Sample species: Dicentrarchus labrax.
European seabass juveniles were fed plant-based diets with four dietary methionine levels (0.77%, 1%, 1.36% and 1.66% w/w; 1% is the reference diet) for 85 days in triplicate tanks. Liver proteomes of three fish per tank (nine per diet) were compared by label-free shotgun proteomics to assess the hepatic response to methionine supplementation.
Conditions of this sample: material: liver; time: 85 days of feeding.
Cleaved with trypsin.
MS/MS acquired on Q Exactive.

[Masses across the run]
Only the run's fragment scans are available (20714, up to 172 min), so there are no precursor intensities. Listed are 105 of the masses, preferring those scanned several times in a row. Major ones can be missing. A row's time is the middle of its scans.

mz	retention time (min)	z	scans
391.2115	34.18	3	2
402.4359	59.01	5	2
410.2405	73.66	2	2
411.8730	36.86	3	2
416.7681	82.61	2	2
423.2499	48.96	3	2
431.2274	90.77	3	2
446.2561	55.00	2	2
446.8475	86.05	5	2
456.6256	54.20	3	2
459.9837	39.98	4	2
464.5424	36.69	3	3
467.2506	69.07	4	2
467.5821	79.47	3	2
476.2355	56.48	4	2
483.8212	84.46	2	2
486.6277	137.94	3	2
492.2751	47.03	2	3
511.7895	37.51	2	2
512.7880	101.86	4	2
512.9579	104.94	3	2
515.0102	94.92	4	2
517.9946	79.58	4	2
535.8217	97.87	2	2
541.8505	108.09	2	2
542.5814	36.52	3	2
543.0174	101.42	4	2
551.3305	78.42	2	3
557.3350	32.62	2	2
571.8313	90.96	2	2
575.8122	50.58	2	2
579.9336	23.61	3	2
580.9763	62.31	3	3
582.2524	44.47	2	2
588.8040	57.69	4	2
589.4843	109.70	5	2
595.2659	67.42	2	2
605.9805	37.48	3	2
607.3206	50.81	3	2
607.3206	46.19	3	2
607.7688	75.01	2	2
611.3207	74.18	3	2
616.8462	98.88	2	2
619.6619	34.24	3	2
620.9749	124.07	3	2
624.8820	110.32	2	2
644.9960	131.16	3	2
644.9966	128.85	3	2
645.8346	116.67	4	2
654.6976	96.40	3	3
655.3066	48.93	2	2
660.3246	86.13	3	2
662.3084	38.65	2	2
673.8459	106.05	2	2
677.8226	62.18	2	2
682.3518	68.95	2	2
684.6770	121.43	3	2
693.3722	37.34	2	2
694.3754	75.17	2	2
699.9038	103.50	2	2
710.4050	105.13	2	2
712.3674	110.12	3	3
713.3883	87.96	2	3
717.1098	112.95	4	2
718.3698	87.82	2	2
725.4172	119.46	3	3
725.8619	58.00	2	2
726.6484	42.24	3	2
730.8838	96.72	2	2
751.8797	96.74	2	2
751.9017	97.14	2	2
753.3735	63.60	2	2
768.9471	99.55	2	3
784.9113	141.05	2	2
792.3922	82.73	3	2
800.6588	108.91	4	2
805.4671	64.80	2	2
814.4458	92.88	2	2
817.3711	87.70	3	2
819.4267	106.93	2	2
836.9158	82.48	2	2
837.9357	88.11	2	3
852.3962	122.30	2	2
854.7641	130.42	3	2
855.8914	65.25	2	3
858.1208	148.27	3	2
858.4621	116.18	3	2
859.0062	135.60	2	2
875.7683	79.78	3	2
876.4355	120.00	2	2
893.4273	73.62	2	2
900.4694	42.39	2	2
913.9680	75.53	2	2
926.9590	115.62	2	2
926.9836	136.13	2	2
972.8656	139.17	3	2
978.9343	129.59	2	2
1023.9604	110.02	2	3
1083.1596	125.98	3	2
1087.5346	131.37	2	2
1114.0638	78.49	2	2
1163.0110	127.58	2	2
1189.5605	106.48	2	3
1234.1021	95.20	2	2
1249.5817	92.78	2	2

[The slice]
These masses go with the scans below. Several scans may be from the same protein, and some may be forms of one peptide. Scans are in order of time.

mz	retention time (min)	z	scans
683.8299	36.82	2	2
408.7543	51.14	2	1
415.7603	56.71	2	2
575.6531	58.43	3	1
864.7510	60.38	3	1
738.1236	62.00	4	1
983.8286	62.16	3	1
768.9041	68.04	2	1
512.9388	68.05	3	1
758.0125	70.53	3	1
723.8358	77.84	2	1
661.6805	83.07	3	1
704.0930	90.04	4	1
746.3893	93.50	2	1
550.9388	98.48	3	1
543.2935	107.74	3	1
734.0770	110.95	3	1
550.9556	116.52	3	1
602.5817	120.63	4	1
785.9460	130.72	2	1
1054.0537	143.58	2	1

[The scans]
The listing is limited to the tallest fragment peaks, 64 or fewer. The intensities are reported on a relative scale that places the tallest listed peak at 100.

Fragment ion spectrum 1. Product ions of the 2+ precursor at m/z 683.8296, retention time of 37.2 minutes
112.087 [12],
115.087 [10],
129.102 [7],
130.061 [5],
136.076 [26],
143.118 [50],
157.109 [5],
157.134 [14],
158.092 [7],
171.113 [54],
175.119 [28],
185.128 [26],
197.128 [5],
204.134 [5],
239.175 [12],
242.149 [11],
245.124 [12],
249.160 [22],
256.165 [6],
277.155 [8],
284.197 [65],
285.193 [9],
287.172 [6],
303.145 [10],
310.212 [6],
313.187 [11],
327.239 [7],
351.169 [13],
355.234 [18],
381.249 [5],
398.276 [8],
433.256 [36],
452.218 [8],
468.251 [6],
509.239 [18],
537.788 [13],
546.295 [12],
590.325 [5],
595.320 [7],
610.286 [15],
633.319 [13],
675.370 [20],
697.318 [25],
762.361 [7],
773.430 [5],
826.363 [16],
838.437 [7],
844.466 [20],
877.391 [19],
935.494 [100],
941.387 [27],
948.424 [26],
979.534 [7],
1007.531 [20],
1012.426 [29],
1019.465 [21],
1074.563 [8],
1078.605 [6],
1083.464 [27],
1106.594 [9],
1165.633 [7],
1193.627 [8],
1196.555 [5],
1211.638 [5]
Putative IDs:
1. GILAADESTGTM(+15.99)GK (confidence 98%)
Protein: Fructose-bisphosphate aldolase (aldob, A0A8C4EGH7)
Ion assignments: y1-H2O (129.10) | a2 (143.12) | b2 (171.11) | y2 (204.13) | internal LAA (256.17) | b3 (284.20) | y3-CH4SO (287.17) | a4 (327.24) | y3 (351.17) | b4 (355.23) | y4 (452.22) | y5 (509.24) | y6 (610.29) | y7-CH4SO (633.32) | y7 (697.32) | y8-CH4SO (762.36) | y8 (826.36) | y9-CH4SO (877.39) | y9 (941.39) | y10-CH4SO (948.42) | y10 (1012.43) | y11-CH4SO (1019.47) | y11 (1083.46) | y12 (1196.56)
Probable co-eluting peptide: LYRPGSVAYVSR (2+), giving y1 (175.12) | b2 (277.16) | b3 (433.26) | y5 (595.32) | b7 (773.43) | y8 (838.44) | b8 (844.47) | y9 (935.49) | b9 (1007.53) | b10 (1106.59) | b11 (1193.63)

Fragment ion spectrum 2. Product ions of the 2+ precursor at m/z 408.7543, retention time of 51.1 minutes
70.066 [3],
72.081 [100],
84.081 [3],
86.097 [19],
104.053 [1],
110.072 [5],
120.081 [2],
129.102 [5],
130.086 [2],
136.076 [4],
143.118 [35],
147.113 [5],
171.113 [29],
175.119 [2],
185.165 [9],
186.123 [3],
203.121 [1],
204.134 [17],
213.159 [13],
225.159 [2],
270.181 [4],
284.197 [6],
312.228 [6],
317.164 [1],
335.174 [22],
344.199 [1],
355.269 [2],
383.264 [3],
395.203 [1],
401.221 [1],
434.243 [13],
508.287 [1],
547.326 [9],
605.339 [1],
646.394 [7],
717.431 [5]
Putative IDs:
1. VAVLVMGK (confidence 99%)
Protein: GDH/6PGL endoplasmic bifunctional protein (h6pd, A0A8P4G5N0)
Ion assignments: imm V (72.08) | imm K-NH3 (84.08) | imm L/I (86.10) | imm M (104.05) | y1-H2O (129.10) | y1-NH3 (130.09) | a2 (143.12) | y1 (147.11) | b2 (171.11) | internal VL-CO (185.17) | y2-H2O (186.12) | y2 (204.13) | internal VL (213.16) | b3 (270.18) | internal AVL (284.20) | internal VLV (312.23) | y3-H2O (317.16) | y3 (335.17) | internal LVM (344.20) | a4 (355.27) | b4 (383.26) | internal LVMG (401.22) | y4 (434.24) | y5 (547.33) | y6 (646.39) | y7 (717.43)

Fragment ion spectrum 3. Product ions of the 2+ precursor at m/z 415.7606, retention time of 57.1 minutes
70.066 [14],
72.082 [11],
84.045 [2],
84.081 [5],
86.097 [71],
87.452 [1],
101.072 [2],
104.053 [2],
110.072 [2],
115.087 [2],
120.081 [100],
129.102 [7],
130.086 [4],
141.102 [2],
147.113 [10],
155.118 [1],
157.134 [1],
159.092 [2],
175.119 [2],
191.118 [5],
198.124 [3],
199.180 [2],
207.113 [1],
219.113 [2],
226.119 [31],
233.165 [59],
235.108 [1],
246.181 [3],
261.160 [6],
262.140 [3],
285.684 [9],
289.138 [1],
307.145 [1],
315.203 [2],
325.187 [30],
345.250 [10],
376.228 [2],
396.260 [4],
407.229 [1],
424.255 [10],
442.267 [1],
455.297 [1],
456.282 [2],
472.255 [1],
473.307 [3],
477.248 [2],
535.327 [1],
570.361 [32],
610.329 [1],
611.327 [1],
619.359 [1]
Putative IDs:
1. LFPQVVK (confidence 95%)
Protein: Fructose-bisphosphate aldolase (aldob, A0A8C4EGH7)
Ion assignments: imm P (70.07) | imm V (72.08) | imm Q-NH3 (84.05) | imm K-NH3 (84.08) | imm L/I (86.10) | imm Q (101.07) | imm F (120.08) | y1-H2O (129.10) | y1-NH3 (130.09) | y1 (147.11) | internal PQ-CO (198.12) | internal PQ (226.12) | a2 (233.17) | y2 (246.18) | b2 (261.16) | y5++ (285.68) | internal PQV (325.19) | y3 (345.25) | internal PQVV (424.26) | y4-H2O (455.30) | y4-NH3 (456.28) | internal FPQV (472.26) | y4 (473.31) | y5 (570.36)

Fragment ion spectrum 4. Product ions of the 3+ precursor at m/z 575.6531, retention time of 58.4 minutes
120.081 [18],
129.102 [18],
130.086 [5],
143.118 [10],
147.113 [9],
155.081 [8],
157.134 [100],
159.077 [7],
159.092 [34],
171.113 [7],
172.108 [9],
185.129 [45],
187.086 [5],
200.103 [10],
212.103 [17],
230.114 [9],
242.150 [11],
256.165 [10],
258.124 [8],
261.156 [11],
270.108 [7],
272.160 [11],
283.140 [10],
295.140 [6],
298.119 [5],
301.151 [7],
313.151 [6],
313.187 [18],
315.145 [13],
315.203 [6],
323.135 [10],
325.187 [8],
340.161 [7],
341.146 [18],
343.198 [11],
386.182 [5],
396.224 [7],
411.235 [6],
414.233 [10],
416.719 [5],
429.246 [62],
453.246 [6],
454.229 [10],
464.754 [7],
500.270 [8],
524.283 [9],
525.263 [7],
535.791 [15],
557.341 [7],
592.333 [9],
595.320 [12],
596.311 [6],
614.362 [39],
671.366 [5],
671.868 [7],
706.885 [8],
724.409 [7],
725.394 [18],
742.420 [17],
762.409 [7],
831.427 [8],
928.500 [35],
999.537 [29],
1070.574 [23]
Putative IDs:
1. ALQASALAAWQGKPANK (confidence 99%)
Protein: Fructose-bisphosphate aldolase (aldob, A0A8C4EGH7)
Ion assignments: y1-H2O (129.10) | y1-NH3 (130.09) | y1 (147.11) | a2 (157.13) | internal AS (159.08) | imm W (159.09) | internal QA-CO (172.11) | b2 (185.13) | internal QA (200.10) | internal ASA-H2O (212.10) | internal ASA (230.11) | internal LQ (242.15) | internal ALA (256.17) | internal AW (258.12) | y2 (261.16) | internal SAL (272.16) | internal PAN (283.14) | b3 (313.19) | internal WQ (315.15) | internal ASAL (343.20) | internal AWQ (386.18) | y4-H2O (411.24) | y4 (429.25) | b5-H2O (453.25) | b5-NH3 (454.23) | y8++ (464.75) | y9++ (500.27) | b6-H2O (524.28) | b6-NH3 (525.26) | y10++ (535.79) | y5 (557.34) | y11++ (592.33) | y6 (614.36) | y13++ (671.37) | y13++ isotope (671.87) | y14++ (706.89) | y7-NH3 (725.39) | y7 (742.42) | y15-NH3++ (762.41) | y8 (928.50) | y9 (999.54) | y10 (1070.57)

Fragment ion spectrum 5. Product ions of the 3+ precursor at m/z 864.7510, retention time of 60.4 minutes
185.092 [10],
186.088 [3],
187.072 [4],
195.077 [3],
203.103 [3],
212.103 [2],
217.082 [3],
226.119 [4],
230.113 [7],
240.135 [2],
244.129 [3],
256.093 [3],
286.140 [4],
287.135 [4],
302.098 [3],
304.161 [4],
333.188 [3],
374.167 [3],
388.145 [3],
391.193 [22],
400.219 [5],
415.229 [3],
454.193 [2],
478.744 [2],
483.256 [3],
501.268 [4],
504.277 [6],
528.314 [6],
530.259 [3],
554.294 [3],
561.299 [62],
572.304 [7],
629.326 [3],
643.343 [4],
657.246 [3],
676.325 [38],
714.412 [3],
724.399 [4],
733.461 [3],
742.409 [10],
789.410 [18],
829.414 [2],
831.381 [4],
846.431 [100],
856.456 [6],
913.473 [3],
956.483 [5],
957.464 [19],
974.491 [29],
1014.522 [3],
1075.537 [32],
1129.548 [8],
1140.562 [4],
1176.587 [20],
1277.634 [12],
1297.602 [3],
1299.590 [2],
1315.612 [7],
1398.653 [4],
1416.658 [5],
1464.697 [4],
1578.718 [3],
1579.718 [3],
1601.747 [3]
Putative IDs:
1. VDKGTAGLNGTDGETTTQGLDGLSER (confidence 99%)
Protein: Fructose-bisphosphate aldolase (aldob, A0A8C4EGH7)
Ion assignments: internal TT-H2O (185.09) | internal QG (186.09) | internal GE (187.07) | internal TT (203.10) | internal TQ-H2O (212.10) | internal TD (217.08) | internal TQ (230.11) | y4-NH3++ (244.13) | internal GLD (286.14) | y2-NH3 (287.14) | internal DGE (302.10) | y2 (304.16) | y3-NH3 (374.17) | internal NGTD (388.15) | y3 (391.19) | b4 (400.22) | y9-H2O++ (478.74) | b5-H2O (483.26) | b5 (501.27) | y4 (504.28) | b6-H2O (554.29) | y5 (561.30) | b6 (572.30) | b7 (629.33) | y6 (676.33) | a8 (714.41) | b8-H2O (724.40) | b8 (742.41) | y7 (789.41) | y16-H2O++ (831.38) | y8 (846.43) | b9 (856.46) | b10 (913.47) | y9-H2O (956.48) | y9-NH3 (957.46) | y9 (974.49) | b11 (1014.52) | y10 (1075.54) | b12 (1129.55) | y11 (1176.59) | y12 (1277.63) | b14-H2O (1297.60) | b14 (1315.61) | b15-H2O (1398.65) | b15 (1416.66) | y15 (1578.72) | y15 isotope (1579.72)

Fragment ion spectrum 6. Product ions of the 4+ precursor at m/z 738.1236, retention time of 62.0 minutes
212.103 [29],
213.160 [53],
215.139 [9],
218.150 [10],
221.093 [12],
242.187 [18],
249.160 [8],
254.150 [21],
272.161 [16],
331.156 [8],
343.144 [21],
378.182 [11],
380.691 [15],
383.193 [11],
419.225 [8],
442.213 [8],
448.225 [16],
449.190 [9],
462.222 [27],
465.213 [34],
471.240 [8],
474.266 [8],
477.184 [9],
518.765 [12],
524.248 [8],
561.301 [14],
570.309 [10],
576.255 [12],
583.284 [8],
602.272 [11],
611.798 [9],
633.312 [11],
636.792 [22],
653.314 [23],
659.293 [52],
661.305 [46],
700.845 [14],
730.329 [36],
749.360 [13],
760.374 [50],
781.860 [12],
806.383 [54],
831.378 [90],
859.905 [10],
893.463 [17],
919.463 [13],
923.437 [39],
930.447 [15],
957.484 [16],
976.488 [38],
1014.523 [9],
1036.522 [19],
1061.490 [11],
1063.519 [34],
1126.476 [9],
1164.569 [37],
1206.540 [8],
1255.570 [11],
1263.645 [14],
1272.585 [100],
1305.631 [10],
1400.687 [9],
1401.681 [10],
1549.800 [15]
Putative IDs:
1. ALSDHHVYLEGTLLKPNMVTAGHSC(+57.02)AK (confidence 99%)
Protein: Fructose-bisphosphate aldolase (aldob, A0A8C4EGH7)
Ion assignments: internal PN (212.10) | internal TL (215.14) | y2 (218.15) | internal LK (242.19) | b3-H2O (254.15) | b3 (272.16) | b6++ (331.16) | internal PNM (343.14) | y3 (378.18) | b7++ (380.69) | internal PNMV (442.21) | b8++ (462.22) | y4 (465.21) | internal KPNM (471.24) | internal SDHH (477.18) | b9++ (518.77) | b5 (524.25) | b10++ (583.28) | y5 (602.27) | b11++ (611.80) | a6 (633.31) | y12++ (636.79) | b12-H2O++ (653.31) | y6 (659.29) | b6 (661.31) | y13++ (700.85) | y7 (730.33) | b7 (760.37) | y8 (831.38) | b8 (923.44) | y9 (930.45) | y18++ (957.48) | b9 (1036.52) | y10 (1061.49) | y12 (1272.59) | b12-H2O (1305.63) | y13 (1400.69) | y13 isotope (1401.68) | b14 (1549.80)

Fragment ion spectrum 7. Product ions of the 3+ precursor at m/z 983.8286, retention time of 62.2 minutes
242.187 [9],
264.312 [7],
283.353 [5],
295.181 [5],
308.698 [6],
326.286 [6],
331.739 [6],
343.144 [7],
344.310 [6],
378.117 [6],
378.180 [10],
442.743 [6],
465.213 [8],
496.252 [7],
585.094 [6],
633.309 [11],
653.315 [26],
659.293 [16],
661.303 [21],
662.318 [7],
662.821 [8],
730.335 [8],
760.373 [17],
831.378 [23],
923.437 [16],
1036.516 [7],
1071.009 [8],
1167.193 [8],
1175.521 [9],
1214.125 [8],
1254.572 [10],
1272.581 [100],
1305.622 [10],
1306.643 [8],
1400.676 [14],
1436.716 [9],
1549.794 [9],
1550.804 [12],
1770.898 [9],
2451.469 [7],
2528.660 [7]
Same neutral mass as scan 6, in a different charge state and at about the same time. Shared peaks include that scan's b14, y3, y4, y6, y7, y8, y12 and y13.
Putative IDs:
1. ALSDHHVYLEGTLLKPNMVTAGHSC(+57.02)AK (confidence 99%)
Protein: Fructose-bisphosphate aldolase (aldob, A0A8C4EGH7)
Ion assignments: internal LK (242.19) | internal PNM (343.14) | y3 (378.18) | y4 (465.21) | a6 (633.31) | b12-H2O++ (653.32) | y6 (659.29) | b6 (661.30) | b12++ (662.32) | b12++ isotope (662.82) | y7 (730.34) | b7 (760.37) | y8 (831.38) | b8 (923.44) | b9 (1036.52) | y11 (1175.52) | y12-H2O (1254.57) | y12 (1272.58) | b12-H2O (1305.62) | y13 (1400.68) | b13 (1436.72) | b14 (1549.79) | b14 isotope (1550.80)

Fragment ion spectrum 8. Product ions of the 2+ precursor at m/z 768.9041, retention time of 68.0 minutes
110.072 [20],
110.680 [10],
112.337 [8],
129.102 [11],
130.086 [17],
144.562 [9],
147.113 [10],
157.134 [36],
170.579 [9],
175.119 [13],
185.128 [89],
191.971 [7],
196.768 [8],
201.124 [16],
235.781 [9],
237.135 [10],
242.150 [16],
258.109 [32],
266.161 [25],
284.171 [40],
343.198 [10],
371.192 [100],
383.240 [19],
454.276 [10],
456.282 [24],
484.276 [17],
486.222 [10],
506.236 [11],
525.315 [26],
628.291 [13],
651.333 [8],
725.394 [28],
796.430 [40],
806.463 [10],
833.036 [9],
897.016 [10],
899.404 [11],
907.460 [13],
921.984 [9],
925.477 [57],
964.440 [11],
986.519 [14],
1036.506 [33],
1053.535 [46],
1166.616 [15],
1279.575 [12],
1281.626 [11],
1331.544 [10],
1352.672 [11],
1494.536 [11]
Putative IDs:
1. LAADIQEAAEAAVHK (confidence 99%)
Protein: GDH/6PGL endoplasmic bifunctional protein (h6pd, A0A8P4G5N0)
Ion assignments: imm H (110.07) | y1-H2O (129.10) | y1-NH3 (130.09) | y1 (147.11) | a2 (157.13) | b2 (185.13) | internal VH (237.14) | internal IQ (242.15) | internal QE (258.11) | y2-H2O (266.16) | y2 (284.17) | a4 (343.20) | b4 (371.19) | y3 (383.24) | y4 (454.28) | a5 (456.28) | b5 (484.28) | internal DIQE (486.22) | y5 (525.32) | y7 (725.39) | y8 (796.43) | y9-H2O (907.46) | y9 (925.48) | y10-NH3 (1036.51) | y10 (1053.54) | y11 (1166.62) | y13 (1352.67)

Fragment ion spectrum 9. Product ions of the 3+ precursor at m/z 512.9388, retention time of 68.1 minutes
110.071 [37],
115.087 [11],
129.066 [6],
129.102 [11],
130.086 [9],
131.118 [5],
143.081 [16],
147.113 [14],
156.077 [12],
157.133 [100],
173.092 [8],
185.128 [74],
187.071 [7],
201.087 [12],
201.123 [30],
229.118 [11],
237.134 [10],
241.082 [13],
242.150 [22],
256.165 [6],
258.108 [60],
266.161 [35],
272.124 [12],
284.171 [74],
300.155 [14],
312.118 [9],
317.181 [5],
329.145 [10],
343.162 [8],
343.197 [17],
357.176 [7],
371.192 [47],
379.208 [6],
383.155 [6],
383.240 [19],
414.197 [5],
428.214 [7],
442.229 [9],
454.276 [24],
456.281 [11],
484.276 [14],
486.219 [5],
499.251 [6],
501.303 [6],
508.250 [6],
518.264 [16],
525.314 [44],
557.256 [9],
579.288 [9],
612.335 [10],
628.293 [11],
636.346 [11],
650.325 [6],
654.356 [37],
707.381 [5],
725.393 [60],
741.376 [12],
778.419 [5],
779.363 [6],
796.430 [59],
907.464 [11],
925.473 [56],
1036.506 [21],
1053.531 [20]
Same neutral mass as scan 8, in a different charge state and at about the same time. The peaks in common include that scan's y2, y3, y4, y5, y7, y8, y9 and y10.
Putative IDs:
1. LAADIQEAAEAAVHK (confidence 99%)
Protein: GDH/6PGL endoplasmic bifunctional protein (h6pd, A0A8P4G5N0)
Ion assignments: imm H (110.07) | internal AA-CO (115.09) | y1-H2O (129.10) | y1-NH3 (130.09) | internal AA (143.08) | y1 (147.11) | a2 (157.13) | internal EA-CO (173.09) | b2 (185.13) | internal AD (187.07) | internal EA (201.09) | internal DI-CO (201.12) | internal DI (229.12) | internal VH (237.13) | internal IQ (242.15) | b3 (256.17) | internal QE (258.11) | y2-H2O (266.16) | internal EAA (272.12) | y2 (284.17) | internal ADI (300.16) | internal QEA (329.15) | internal AAEA (343.16) | a4 (343.20) | internal DIQ (357.18) | b4 (371.19) | internal AAVH (379.21) | y3 (383.24) | internal ADIQ (428.21) | internal IQEA (442.23) | y4 (454.28) | a5 (456.28) | b5 (484.28) | internal DIQE (486.22) | y10-H2O++ (518.26) | y5 (525.31) | b6 (612.34) | y6-H2O (636.35) | y6 (654.36) | y7-H2O (707.38) | y7 (725.39) | b7 (741.38) | y8-H2O (778.42) | y8 (796.43) | y9-H2O (907.46) | y9 (925.47) | y10-NH3 (1036.51) | y10 (1053.53)

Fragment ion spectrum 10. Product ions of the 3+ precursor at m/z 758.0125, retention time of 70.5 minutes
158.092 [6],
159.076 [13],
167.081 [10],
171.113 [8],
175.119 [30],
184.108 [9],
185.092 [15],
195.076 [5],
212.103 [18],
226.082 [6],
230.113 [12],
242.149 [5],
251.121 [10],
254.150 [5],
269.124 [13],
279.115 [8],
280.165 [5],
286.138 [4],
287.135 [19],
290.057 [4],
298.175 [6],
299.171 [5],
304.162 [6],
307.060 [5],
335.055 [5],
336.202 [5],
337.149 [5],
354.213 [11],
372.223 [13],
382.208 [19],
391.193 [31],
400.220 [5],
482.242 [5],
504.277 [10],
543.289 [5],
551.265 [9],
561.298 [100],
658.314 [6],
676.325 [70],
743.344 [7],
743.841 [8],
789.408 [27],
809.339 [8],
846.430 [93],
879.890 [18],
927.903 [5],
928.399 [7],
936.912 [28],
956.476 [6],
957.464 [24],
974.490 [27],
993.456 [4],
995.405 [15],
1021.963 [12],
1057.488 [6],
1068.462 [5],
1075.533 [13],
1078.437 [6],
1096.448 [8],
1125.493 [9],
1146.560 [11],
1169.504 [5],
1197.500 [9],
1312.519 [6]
Against scan 5, the neutral mass is about 320.22 Da lighter. Shared peaks include scan 5's y3, y4, y5, y6, y7, y8, y9 and y10. Moved by the same mass: scan 5's b14 to 995.41 (b11 here), b15 to 1096.45 (b12 here).
Putative IDs:
1. GTAGLNGTDGETTTQGLDGLSER with a sodium ion in place of a proton (+21.982 Da) (unlocalised) (confidence 90%)
Protein: Fructose-bisphosphate aldolase (aldob, A0A8C4EGH7)
Ion assignments: y1-NH3 (158.09) | b2 (159.08) | internal GL (171.11) | y1 (175.12) | b3-H2O (212.10) | b3 (230.11) | internal AGL (242.15) | b4-H2O (269.12) | internal GLD (286.14) | b4 (287.14) | internal QGL (299.17) | y2 (304.16) | a5 (372.22) | b5-H2O (382.21) | y3 (391.19) | b5 (400.22) | y4 (504.28) | y5-H2O (543.29) | y5 (561.30) | y6-H2O (658.31) | y6 (676.33) | y14++ (743.34) | y14++ isotope (743.84) | y7 (789.41) | y8 (846.43) | y17++ (879.89) | y18-H2O++ (927.90) | y18-NH3++ (928.40) | y18++ (936.91) | y9-H2O (956.48) | y9-NH3 (957.46) | y9 (974.49) | y19++ (993.46) | b11 (995.41) | y20++ (1021.96) | y21++ (1057.49) | a12 (1068.46) | y10 (1075.53) | b12-H2O (1078.44) | b12 (1096.45) | a13 (1169.50) | b13 (1197.50)

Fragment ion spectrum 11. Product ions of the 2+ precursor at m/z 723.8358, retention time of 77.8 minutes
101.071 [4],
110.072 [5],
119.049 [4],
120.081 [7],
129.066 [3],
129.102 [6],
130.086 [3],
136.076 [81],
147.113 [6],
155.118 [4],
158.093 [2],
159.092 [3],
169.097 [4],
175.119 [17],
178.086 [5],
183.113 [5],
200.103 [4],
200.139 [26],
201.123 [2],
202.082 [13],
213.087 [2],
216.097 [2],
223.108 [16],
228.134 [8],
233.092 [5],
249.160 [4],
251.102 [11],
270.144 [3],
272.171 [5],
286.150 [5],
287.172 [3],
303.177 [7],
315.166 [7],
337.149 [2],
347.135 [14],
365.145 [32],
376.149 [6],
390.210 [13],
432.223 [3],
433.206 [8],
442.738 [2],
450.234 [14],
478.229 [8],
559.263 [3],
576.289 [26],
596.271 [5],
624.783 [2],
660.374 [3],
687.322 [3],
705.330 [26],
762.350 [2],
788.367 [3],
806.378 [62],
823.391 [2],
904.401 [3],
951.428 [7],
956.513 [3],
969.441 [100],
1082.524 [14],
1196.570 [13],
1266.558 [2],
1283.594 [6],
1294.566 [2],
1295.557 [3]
Putative IDs:
1. YSNIYTEWSQR (confidence 99%)
Protein: acylaminoacyl-peptidase (A0A8C4H2E9)
Ion assignments: imm Q (101.07) | imm Y (136.08) | y1-NH3 (158.09) | imm W (159.09) | y1 (175.12) | internal NI-CO (200.14) | internal SN (202.08) | internal SQ (216.10) | a2 (223.11) | internal NI (228.13) | b2-H2O (233.09) | b2 (251.10) | y2-NH3 (286.15) | y2 (303.18) | internal SNI (315.17) | a3 (337.15) | b3-H2O (347.14) | b3 (365.15) | y3 (390.21) | a4 (450.23) | b4 (478.23) | y4-NH3 (559.26) | y4 (576.29) | y5-H2O (687.32) | y5 (705.33) | y6-H2O (788.37) | y6 (806.38) | y7-H2O (951.43) | y7 (969.44) | y8 (1082.52) | y9 (1196.57) | y10 (1283.59)

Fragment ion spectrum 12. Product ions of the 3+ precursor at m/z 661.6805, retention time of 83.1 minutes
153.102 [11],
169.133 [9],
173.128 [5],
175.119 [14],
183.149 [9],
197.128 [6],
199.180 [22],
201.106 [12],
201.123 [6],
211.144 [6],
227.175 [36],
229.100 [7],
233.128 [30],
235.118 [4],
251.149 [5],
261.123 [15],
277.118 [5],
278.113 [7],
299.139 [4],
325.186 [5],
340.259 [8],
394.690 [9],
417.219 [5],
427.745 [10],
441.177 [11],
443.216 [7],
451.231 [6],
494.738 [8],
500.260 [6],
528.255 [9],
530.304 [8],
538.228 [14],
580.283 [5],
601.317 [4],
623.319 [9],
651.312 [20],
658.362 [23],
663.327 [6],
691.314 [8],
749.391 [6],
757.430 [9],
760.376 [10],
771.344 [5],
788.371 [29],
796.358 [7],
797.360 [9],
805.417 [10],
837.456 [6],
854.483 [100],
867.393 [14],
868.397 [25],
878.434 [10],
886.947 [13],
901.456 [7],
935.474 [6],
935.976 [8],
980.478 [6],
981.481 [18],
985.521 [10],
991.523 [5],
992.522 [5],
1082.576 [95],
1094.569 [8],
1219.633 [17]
Putative IDs:
1. IPYYNIHPMPVQLNQR (confidence 99%)
Protein: GDH/6PGL endoplasmic bifunctional protein (h6pd, A0A8P4G5N0)
Ion assignments: internal PV-CO (169.13) | y1 (175.12) | a2 (183.15) | internal PV (197.13) | internal PM-CO (201.11) | b2 (211.14) | internal PM (229.10) | internal PY-CO (233.13) | internal HP (235.12) | internal IH (251.15) | internal PY (261.12) | internal YN (278.11) | internal PVQ (325.19) | y3 (417.22) | y7++ (427.75) | internal YYN (441.18) | b7++ (451.23) | internal YNIH (528.26) | y4 (530.30) | internal PYYN (538.23) | a5 (623.32) | b5 (651.31) | y5 (658.36) | y6 (757.43) | internal PYYNIH (788.37) | y13++ (805.42) | y7-NH3 (837.46) | y7 (854.48) | y14-NH3++ (878.43) | y14++ (886.95) | b7 (901.46) | y15++ (935.47) | y15++ isotope (935.98) | b8-NH3 (981.48) | y8 (985.52) | y9 (1082.58) | y10 (1219.63)

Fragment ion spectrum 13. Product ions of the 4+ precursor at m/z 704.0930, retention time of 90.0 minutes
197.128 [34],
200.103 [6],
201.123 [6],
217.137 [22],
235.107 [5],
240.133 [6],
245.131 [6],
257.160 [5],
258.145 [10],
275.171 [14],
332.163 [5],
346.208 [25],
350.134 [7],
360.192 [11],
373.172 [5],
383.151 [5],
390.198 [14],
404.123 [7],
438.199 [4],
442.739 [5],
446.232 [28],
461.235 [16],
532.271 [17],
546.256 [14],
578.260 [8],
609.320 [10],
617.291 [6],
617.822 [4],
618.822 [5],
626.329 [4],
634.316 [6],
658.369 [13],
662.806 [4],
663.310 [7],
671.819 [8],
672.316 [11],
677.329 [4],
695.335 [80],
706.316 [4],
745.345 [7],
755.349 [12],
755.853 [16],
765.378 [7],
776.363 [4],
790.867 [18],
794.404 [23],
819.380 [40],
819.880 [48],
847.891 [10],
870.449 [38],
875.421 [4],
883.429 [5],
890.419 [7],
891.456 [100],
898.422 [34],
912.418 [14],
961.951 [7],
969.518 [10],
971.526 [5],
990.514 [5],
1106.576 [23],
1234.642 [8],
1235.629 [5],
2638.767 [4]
Putative IDs:
1. MLSIGRPDVHQC(+57.02)DAGWVPVYADAQK (confidence 99%)
Protein: Cytosolic Fe-S cluster assembly factor nubp2 (NUBP2, E6ZGY1)
Ion assignments: internal VP (197.13) | internal AQ (200.10) | internal LS (201.12) | a2 (217.14) | internal YA (235.11) | b2 (245.13) | y2-H2O (257.16) | y2-NH3 (258.15) | y2 (275.17) | b3 (332.16) | y3 (346.21) | internal YAD (350.13) | internal PVY (360.19) | internal QC(+57.02)D (404.12) | y8++ (446.23) | y4 (461.24) | y5 (532.27) | internal PVYAD (546.26) | internal PVYADA (617.29) | b11++ (617.82) | b6 (658.37) | y6-H2O (677.33) | y6 (695.34) | b13++ (755.35) | b13++ isotope (755.85) | b14++ (790.87) | y7 (794.40) | b15++ (819.38) | b15++ isotope (819.88) | b8 (870.45) | y8 (891.46) | b16++ (912.42) | b17++ (961.95) | b9 (969.52) | b10 (1106.58) | b11 (1234.64)

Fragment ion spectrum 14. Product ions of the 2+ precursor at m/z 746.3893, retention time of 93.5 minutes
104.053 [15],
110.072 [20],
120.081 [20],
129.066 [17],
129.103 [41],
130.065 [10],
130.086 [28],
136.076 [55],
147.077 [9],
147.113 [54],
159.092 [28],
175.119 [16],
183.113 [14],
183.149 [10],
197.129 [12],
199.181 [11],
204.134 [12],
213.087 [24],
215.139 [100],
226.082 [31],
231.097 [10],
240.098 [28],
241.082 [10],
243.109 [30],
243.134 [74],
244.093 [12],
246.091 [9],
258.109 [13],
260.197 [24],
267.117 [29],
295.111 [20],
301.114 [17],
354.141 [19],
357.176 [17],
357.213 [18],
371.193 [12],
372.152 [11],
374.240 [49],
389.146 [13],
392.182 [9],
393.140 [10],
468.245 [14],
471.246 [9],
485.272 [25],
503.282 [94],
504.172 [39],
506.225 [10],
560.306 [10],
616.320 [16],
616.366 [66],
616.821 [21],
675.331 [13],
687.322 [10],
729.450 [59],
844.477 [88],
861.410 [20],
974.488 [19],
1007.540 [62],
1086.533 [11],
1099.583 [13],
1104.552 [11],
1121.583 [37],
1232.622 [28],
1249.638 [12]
Putative IDs:
1. LEQNYDLIENLK (confidence 99%)
Protein: Serpin peptidase inhibitor, clade D (heparin cofactor), member 1 (serpind1, A0A8C4F9N2)
Ion assignments: y1-H2O (129.10) | y1-NH3 (130.09) | imm Y (136.08) | y1 (147.11) | a2 (215.14) | internal EN-H2O (226.08) | internal EQ-H2O (240.10) | internal QN (243.11) | b2 (243.13) | internal EN (244.09) | internal EQ (258.11) | y2 (260.20) | internal EQN-H2O (354.14) | internal IEN (357.18) | y3-NH3 (357.21) | b3 (371.19) | internal EQN (372.15) | y3 (374.24) | internal YDL (392.18) | internal NYD (393.14) | internal DLIE (471.25) | y4-H2O (485.27) | y4 (503.28) | internal NYDL (506.23) | y10-H2O++ (616.32) | y5 (616.37) | y10-H2O++ isotope (616.82) | y6 (729.45) | y7 (844.48) | y8 (1007.54) | y9-NH3 (1104.55) | y9 (1121.58) | y10-NH3 (1232.62) | y10 (1249.64)

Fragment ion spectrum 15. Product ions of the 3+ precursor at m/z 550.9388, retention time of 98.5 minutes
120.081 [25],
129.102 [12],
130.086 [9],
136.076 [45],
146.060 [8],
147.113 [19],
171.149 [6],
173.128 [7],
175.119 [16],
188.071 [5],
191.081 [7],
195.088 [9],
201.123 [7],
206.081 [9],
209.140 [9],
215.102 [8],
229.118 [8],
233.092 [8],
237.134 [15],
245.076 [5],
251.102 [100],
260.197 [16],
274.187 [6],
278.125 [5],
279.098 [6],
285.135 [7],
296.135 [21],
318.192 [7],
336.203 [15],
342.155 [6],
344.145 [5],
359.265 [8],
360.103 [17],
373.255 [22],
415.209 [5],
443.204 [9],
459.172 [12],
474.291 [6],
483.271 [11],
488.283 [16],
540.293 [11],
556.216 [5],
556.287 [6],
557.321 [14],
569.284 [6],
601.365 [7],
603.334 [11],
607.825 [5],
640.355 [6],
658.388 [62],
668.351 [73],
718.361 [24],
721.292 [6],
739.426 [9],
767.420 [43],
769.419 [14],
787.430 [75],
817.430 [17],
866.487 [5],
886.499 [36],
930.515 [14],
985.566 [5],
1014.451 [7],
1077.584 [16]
Putative IDs:
1. DYTGHFLVDEDVLK (confidence 99%)
Protein: Hydroxysteroid dehydrogenase-like protein 2 (LOC127367653, A0A8P4KP60)
Ion assignments: imm F (120.08) | y1-H2O (129.10) | y1-NH3 (130.09) | imm Y (136.08) | y1 (147.11) | a2 (251.10) | y2 (260.20) | internal TGH-H2O (278.13) | b2 (279.10) | internal TGH (296.14) | internal GHF (342.16) | internal VDE (344.15) | y3 (359.27) | internal DED (360.10) | internal TGHF (443.20) | internal VDED (459.17) | y4 (474.29) | b5-H2O (556.22) | y5 (603.33) | y10++ (607.83) | y6 (718.36) | b6 (721.29) | y7 (817.43) | y8 (930.52) | y9 (1077.58)
Probable co-eluting peptide: HVVFGQVVEGLDVVR (3+), giving y1 (175.12) | b2 (237.13) | y2 (274.19) | b3 (336.20) | y3 (373.26) | b4 (483.27) | y4 (488.28) | b5 (540.29) | y5 (601.37) | y6 (658.39) | b6 (668.35) | b7 (767.42) | y7 (787.43) | b8 (866.49) | y8 (886.50) | y9 (985.57)

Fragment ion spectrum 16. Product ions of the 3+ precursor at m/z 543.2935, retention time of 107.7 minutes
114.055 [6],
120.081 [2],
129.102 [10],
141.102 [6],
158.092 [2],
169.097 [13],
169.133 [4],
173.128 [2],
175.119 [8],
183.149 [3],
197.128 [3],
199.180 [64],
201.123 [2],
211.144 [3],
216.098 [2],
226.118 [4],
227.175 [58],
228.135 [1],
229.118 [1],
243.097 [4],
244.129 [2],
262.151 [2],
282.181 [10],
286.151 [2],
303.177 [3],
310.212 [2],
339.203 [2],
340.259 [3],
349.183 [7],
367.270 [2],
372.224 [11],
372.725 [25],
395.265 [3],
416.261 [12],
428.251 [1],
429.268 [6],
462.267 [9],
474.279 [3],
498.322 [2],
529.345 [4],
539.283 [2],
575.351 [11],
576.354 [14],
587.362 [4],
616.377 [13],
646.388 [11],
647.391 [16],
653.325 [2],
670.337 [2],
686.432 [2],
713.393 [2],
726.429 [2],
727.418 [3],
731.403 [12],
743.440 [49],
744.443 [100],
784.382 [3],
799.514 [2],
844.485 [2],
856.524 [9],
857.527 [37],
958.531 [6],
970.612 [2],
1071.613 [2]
Putative IDs:
1. (+42.01)-AEADKLNIDSIIQR (confidence 90%)
Protein: Serine/threonine-protein phosphatase (PPP1CC, E6ZH57)
Ion assignments: b1 (114.06) | y1-NH3 (158.09) | y1 (175.12) | b2 (243.10) | y2-NH3 (286.15) | y2 (303.18) | y3 (416.26) | y4 (529.35) | y5 (616.38) | b6 (670.34) | y6-H2O (713.39) | y6 (731.40) | b7 (784.38) | y7 (844.49) | y8 (958.53) | y9 (1071.61)
Probable co-eluting peptide: LILPALISSR (2+), giving b2 (227.18) | y2 (262.15) | b3 (340.26) | y3 (349.18) | y4 (462.27) | y5 (575.35) | y6 (646.39) | y7 (743.44) | y8 (856.52)

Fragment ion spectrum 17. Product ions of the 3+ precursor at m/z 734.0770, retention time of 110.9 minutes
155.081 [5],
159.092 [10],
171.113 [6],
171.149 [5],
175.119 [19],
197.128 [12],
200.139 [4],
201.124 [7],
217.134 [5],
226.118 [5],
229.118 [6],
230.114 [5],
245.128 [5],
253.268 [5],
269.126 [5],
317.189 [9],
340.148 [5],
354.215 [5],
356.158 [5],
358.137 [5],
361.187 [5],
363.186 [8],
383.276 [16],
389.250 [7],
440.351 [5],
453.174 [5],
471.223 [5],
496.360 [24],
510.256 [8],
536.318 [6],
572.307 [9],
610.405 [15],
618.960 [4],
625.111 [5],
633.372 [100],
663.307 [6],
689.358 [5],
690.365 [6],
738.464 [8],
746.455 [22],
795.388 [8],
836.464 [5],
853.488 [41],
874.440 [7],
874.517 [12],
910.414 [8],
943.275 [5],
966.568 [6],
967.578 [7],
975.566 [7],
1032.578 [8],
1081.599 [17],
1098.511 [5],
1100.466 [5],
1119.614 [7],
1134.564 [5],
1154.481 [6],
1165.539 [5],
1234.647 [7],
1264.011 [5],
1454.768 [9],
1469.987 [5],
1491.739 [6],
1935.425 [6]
Putative IDs:
1. RLIINQDLDSGTQIPFITR (confidence 99%)
Protein: ARB2 cotranscriptional regulator A (arb2a, A0A8C4E0L1)
Ion assignments: y1 (175.12) | internal DL-CO (201.12) | internal PF-CO (217.13) | internal DL (229.12) | internal TQ (230.11) | internal PF (245.13) | y5++ (317.19) | internal NQD (358.14) | b3 (383.28) | y3 (389.25) | internal INQD (471.22) | b4 (496.36) | y4 (536.32) | b5 (610.41) | y5 (633.37) | b6 (738.46) | y6 (746.46) | b7-NH3 (836.46) | b7 (853.49) | y7 (874.52) | b8 (966.57) | b8 isotope (967.58) | y8 (975.57) | y9 (1032.58) | b9 (1081.60) | y10 (1119.61) | y11 (1234.65) | b13 (1454.77)

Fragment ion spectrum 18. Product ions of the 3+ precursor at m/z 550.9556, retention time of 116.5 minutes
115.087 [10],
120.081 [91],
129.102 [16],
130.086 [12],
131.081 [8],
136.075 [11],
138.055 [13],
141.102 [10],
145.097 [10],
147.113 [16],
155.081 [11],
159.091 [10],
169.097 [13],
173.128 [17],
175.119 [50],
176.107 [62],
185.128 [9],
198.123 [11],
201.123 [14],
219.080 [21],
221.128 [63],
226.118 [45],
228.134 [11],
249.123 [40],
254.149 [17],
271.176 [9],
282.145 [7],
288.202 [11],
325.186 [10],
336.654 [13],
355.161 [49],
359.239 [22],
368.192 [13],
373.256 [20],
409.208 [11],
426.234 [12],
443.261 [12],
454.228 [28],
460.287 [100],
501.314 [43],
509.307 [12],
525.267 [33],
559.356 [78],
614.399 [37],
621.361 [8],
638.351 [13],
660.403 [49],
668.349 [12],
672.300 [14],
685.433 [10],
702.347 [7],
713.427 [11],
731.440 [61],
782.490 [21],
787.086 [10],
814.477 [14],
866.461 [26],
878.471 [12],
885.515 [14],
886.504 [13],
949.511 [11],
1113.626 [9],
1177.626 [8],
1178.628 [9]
Putative IDs:
1. FTPQEVAM(+15.99)ATVTALR (confidence 99%)
Protein: Fructose-bisphosphate aldolase (aldob, A0A8C4EGH7)
Ion assignments: imm F (120.08) | internal TV-CO (173.13) | y1 (175.12) | internal AL (185.13) | internal PQ-CO (198.12) | internal TV (201.12) | internal AM(+15.99) (219.08) | a2 (221.13) | internal PQ (226.12) | b2 (249.12) | y2-NH3 (271.18) | y2 (288.20) | internal PQE (355.16) | y3 (359.24) | y4-NH3 (443.26) | internal PQEV (454.23) | y4 (460.29) | internal PQEVA (525.27) | y5 (559.36) | y6 (660.40) | internal PQEVAM(+15.99) (672.30) | b6 (702.35) | y7-H2O (713.43) | y7 (731.44) | y8-CH4SO (814.48) | y8 (878.47) | y9-CH4SO (885.52) | y9 (949.51) | y11-CH4SO (1113.63) | y11 (1177.63) | y11 isotope (1178.63)

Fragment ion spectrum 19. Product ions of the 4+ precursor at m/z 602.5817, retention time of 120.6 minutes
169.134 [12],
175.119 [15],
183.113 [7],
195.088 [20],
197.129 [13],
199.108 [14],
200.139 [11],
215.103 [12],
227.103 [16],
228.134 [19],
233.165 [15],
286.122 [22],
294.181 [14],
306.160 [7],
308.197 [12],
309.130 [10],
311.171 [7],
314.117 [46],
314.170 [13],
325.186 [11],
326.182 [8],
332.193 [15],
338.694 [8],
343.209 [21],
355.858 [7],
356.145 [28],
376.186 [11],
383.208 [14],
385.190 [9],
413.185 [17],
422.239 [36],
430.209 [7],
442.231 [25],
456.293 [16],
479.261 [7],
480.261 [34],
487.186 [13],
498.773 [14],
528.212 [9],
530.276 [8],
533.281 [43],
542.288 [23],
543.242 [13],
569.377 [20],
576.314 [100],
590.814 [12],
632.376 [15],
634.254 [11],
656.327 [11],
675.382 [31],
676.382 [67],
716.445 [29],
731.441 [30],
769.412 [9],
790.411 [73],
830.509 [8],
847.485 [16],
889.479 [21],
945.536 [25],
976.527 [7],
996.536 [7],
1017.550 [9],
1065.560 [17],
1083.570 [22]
Putative IDs:
1. GHNPHILNLSPPLNLNPVWFK (confidence 99%)
Protein: Hydroxysteroid dehydrogenase-like protein 2 (LOC127367653, A0A8P4KP60)
Ion assignments: b2 (195.09) | y2 (294.18) | internal PPL (308.20) | b3 (309.13) | internal NPV (311.17) | internal PLN (325.19) | y5++ (338.69) | internal PVW (383.21) | internal PPLN (422.24) | b8++ (442.23) | y3 (480.26) | b9++ (498.77) | internal PVWF (530.28) | b10-H2O++ (533.28) | b10++ (542.29) | b5 (543.24) | b11++ (590.81) | b6 (656.33) | y5 (676.38) | b7 (769.41) | b9 (996.54) | y8 (1017.55) | b10-H2O (1065.56) | b10 (1083.57)
Probable co-eluting peptide: FLDVVVSALSR (2+), giving y1 (175.12) | b3 (376.19) | y6 (632.38) | y7 (731.44) | y8 (830.51) | y9 (945.54)

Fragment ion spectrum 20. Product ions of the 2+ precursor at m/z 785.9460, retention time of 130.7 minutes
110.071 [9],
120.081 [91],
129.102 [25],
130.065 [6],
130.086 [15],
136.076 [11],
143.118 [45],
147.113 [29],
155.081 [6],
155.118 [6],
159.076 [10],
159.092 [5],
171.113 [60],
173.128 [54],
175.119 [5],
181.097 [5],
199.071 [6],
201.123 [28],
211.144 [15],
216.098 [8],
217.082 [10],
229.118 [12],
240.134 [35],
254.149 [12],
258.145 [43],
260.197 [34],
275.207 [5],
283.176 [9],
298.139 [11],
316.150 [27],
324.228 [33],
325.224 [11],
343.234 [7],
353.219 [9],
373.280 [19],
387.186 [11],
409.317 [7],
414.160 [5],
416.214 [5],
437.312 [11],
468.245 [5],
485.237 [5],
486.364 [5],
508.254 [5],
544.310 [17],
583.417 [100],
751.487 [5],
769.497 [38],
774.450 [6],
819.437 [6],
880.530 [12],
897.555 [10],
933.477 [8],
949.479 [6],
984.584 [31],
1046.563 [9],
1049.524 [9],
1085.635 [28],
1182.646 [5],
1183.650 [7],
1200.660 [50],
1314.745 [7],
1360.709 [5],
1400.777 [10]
Putative IDs:
1. VASLDTSQWPLLLK (confidence 99%)
Protein: H/ACA ribonucleoprotein complex subunit DKC1 (dkc1, A0A8C4E0R6)
Ion assignments: y1-H2O (129.10) | y1-NH3 (130.09) | a2 (143.12) | y1 (147.11) | internal AS (159.08) | imm W (159.09) | b2 (171.11) | internal SL-CO (173.13) | internal DT-H2O (199.07) | internal SL (201.12) | internal PL (211.14) | internal SQ (216.10) | internal DT (217.08) | internal LD (229.12) | b3-H2O (240.13) | b3 (258.15) | y2 (260.20) | internal SLD-H2O (298.14) | internal SLD (316.15) | internal PLL (324.23) | b4-H2O (353.22) | y3 (373.28) | internal ASLD (387.19) | internal PLLL (437.31) | b5-H2O (468.25) | y4 (486.36) | y5 (583.42) | y6 (769.50) | y7-NH3 (880.53) | y7 (897.56) | y8 (984.58) | y9 (1085.64) | y10-H2O (1182.65) | y10-H2O isotope (1183.65) | y10 (1200.66) | y12 (1400.78)

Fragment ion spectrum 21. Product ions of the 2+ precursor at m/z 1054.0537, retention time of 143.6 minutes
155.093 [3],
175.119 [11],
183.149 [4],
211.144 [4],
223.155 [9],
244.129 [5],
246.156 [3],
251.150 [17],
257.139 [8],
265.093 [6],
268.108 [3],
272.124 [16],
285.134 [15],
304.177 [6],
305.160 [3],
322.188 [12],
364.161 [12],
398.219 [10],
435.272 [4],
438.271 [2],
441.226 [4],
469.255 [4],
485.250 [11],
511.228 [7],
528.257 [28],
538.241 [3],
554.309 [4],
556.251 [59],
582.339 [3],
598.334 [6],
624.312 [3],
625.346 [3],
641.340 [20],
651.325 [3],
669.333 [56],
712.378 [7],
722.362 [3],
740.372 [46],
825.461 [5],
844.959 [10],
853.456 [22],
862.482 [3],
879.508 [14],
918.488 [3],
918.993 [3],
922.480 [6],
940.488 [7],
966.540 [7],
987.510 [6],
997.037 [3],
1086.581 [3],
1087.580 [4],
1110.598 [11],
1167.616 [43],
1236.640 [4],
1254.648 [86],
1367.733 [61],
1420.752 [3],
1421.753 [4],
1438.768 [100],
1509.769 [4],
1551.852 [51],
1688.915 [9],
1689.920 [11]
Putative IDs:
1. DGVFHLALSGGSSPLALYFR (confidence 99%)
Protein: GDH/6PGL endoplasmic bifunctional protein (h6pd, A0A8P4G5N0)
Ion assignments: y1 (175.12) | internal PL-CO (183.15) | internal PL (211.14) | internal HL-CO (223.16) | a3 (244.13) | internal HL (251.15) | internal FH-CO (257.14) | b3 (272.12) | internal FH (285.13) | y2-H2O (304.18) | y2-NH3 (305.16) | y2 (322.19) | internal FHL (398.22) | internal HLAL (435.27) | internal GVFH (441.23) | internal FHLA (469.26) | y3 (485.25) | a5 (528.26) | b5-H2O (538.24) | b5 (556.25) | y4 (598.33) | a6 (641.34) | b6-H2O (651.33) | b6 (669.33) | a7 (712.38) | b7-H2O (722.36) | b7 (740.37) | a8 (825.46) | y16++ (844.96) | b8 (853.46) | y7-NH3 (862.48) | y7 (879.51) | y17++ (918.49) | y17++ isotope (918.99) | b9-H2O (922.48) | b9 (940.49) | y8 (966.54) | y10 (1110.60) | y11 (1167.62) | y12-H2O (1236.64) | y12 (1254.65) | y13 (1367.73) | y14-H2O (1420.75) | y14-NH3 (1421.75) | y14 (1438.77) | b16 (1509.77) | y15 (1551.85) | y16 (1688.92) | y16 isotope (1689.92)

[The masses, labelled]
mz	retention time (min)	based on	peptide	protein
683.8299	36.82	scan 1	GILAADESTGTM(+15.99)GK	aldob
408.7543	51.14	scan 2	VAVLVMGK	h6pd
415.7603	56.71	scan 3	LFPQVVK	aldob
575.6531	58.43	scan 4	ALQASALAAWQGKPANK	aldob
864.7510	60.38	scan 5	VDKGTAGLNGTDGETTTQGLDGLSER	aldob
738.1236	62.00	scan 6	ALSDHHVYLEGTLLKPNMVTAGHSC(+57.02)AK	aldob
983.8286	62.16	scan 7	ALSDHHVYLEGTLLKPNMVTAGHSC(+57.02)AK	aldob
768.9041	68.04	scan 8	LAADIQEAAEAAVHK	h6pd
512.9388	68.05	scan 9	LAADIQEAAEAAVHK	h6pd
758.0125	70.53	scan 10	GTAGLNGTDGETTTQGLDGLSER, carrying a sodium ion in place of a proton (+21.982 Da) at an undetermined site	aldob
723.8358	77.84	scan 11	YSNIYTEWSQR	acylaminoacyl-peptidase (A0A8C4H2E9)
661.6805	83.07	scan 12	IPYYNIHPMPVQLNQR	h6pd
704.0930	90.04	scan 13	MLSIGRPDVHQC(+57.02)DAGWVPVYADAQK	NUBP2
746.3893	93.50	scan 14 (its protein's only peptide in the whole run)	LEQNYDLIENLK	serpind1 (rests on one peptide)
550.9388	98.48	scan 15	DYTGHFLVDEDVLK	Hydroxysteroid dehydrogenase-like protein 2 (A0A8P4KP60)
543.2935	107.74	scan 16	(+42.01)-AEADKLNIDSIIQR	PPP1CC
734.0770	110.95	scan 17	RLIINQDLDSGTQIPFITR	arb2a
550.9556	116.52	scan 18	FTPQEVAM(+15.99)ATVTALR	aldob
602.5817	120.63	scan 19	GHNPHILNLSPPLNLNPVWFK	Hydroxysteroid dehydrogenase-like protein 2 (A0A8P4KP60)
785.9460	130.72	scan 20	VASLDTSQWPLLLK	dkc1
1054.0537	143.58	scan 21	DGVFHLALSGGSSPLALYFR	h6pd

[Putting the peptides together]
- Scans 1, 3, 4, 5, 6, 7, 10 and 18: 7 peptides of Fructose-bisphosphate aldolase (aldob, A0A8C4EGH7). These scans cover residues 77-90, 141-147, 157-182, 264-290, 292-306 and 353-369 of its 412 residues.
- Scans 2, 8, 9, 12 and 21: 4 peptides of GDH/6PGL endoplasmic bifunctional protein (h6pd, A0A8P4G5N0). These scans cover residues 567-601, 646-661 and 742-749 of its 791 residues.
- Scans 15 and 19: 2 peptides of Hydroxysteroid dehydrogenase-like protein 2 (LOC127367653, A0A8P4KP60). These scans cover residues 146-166 and 240-253 of its 415 residues.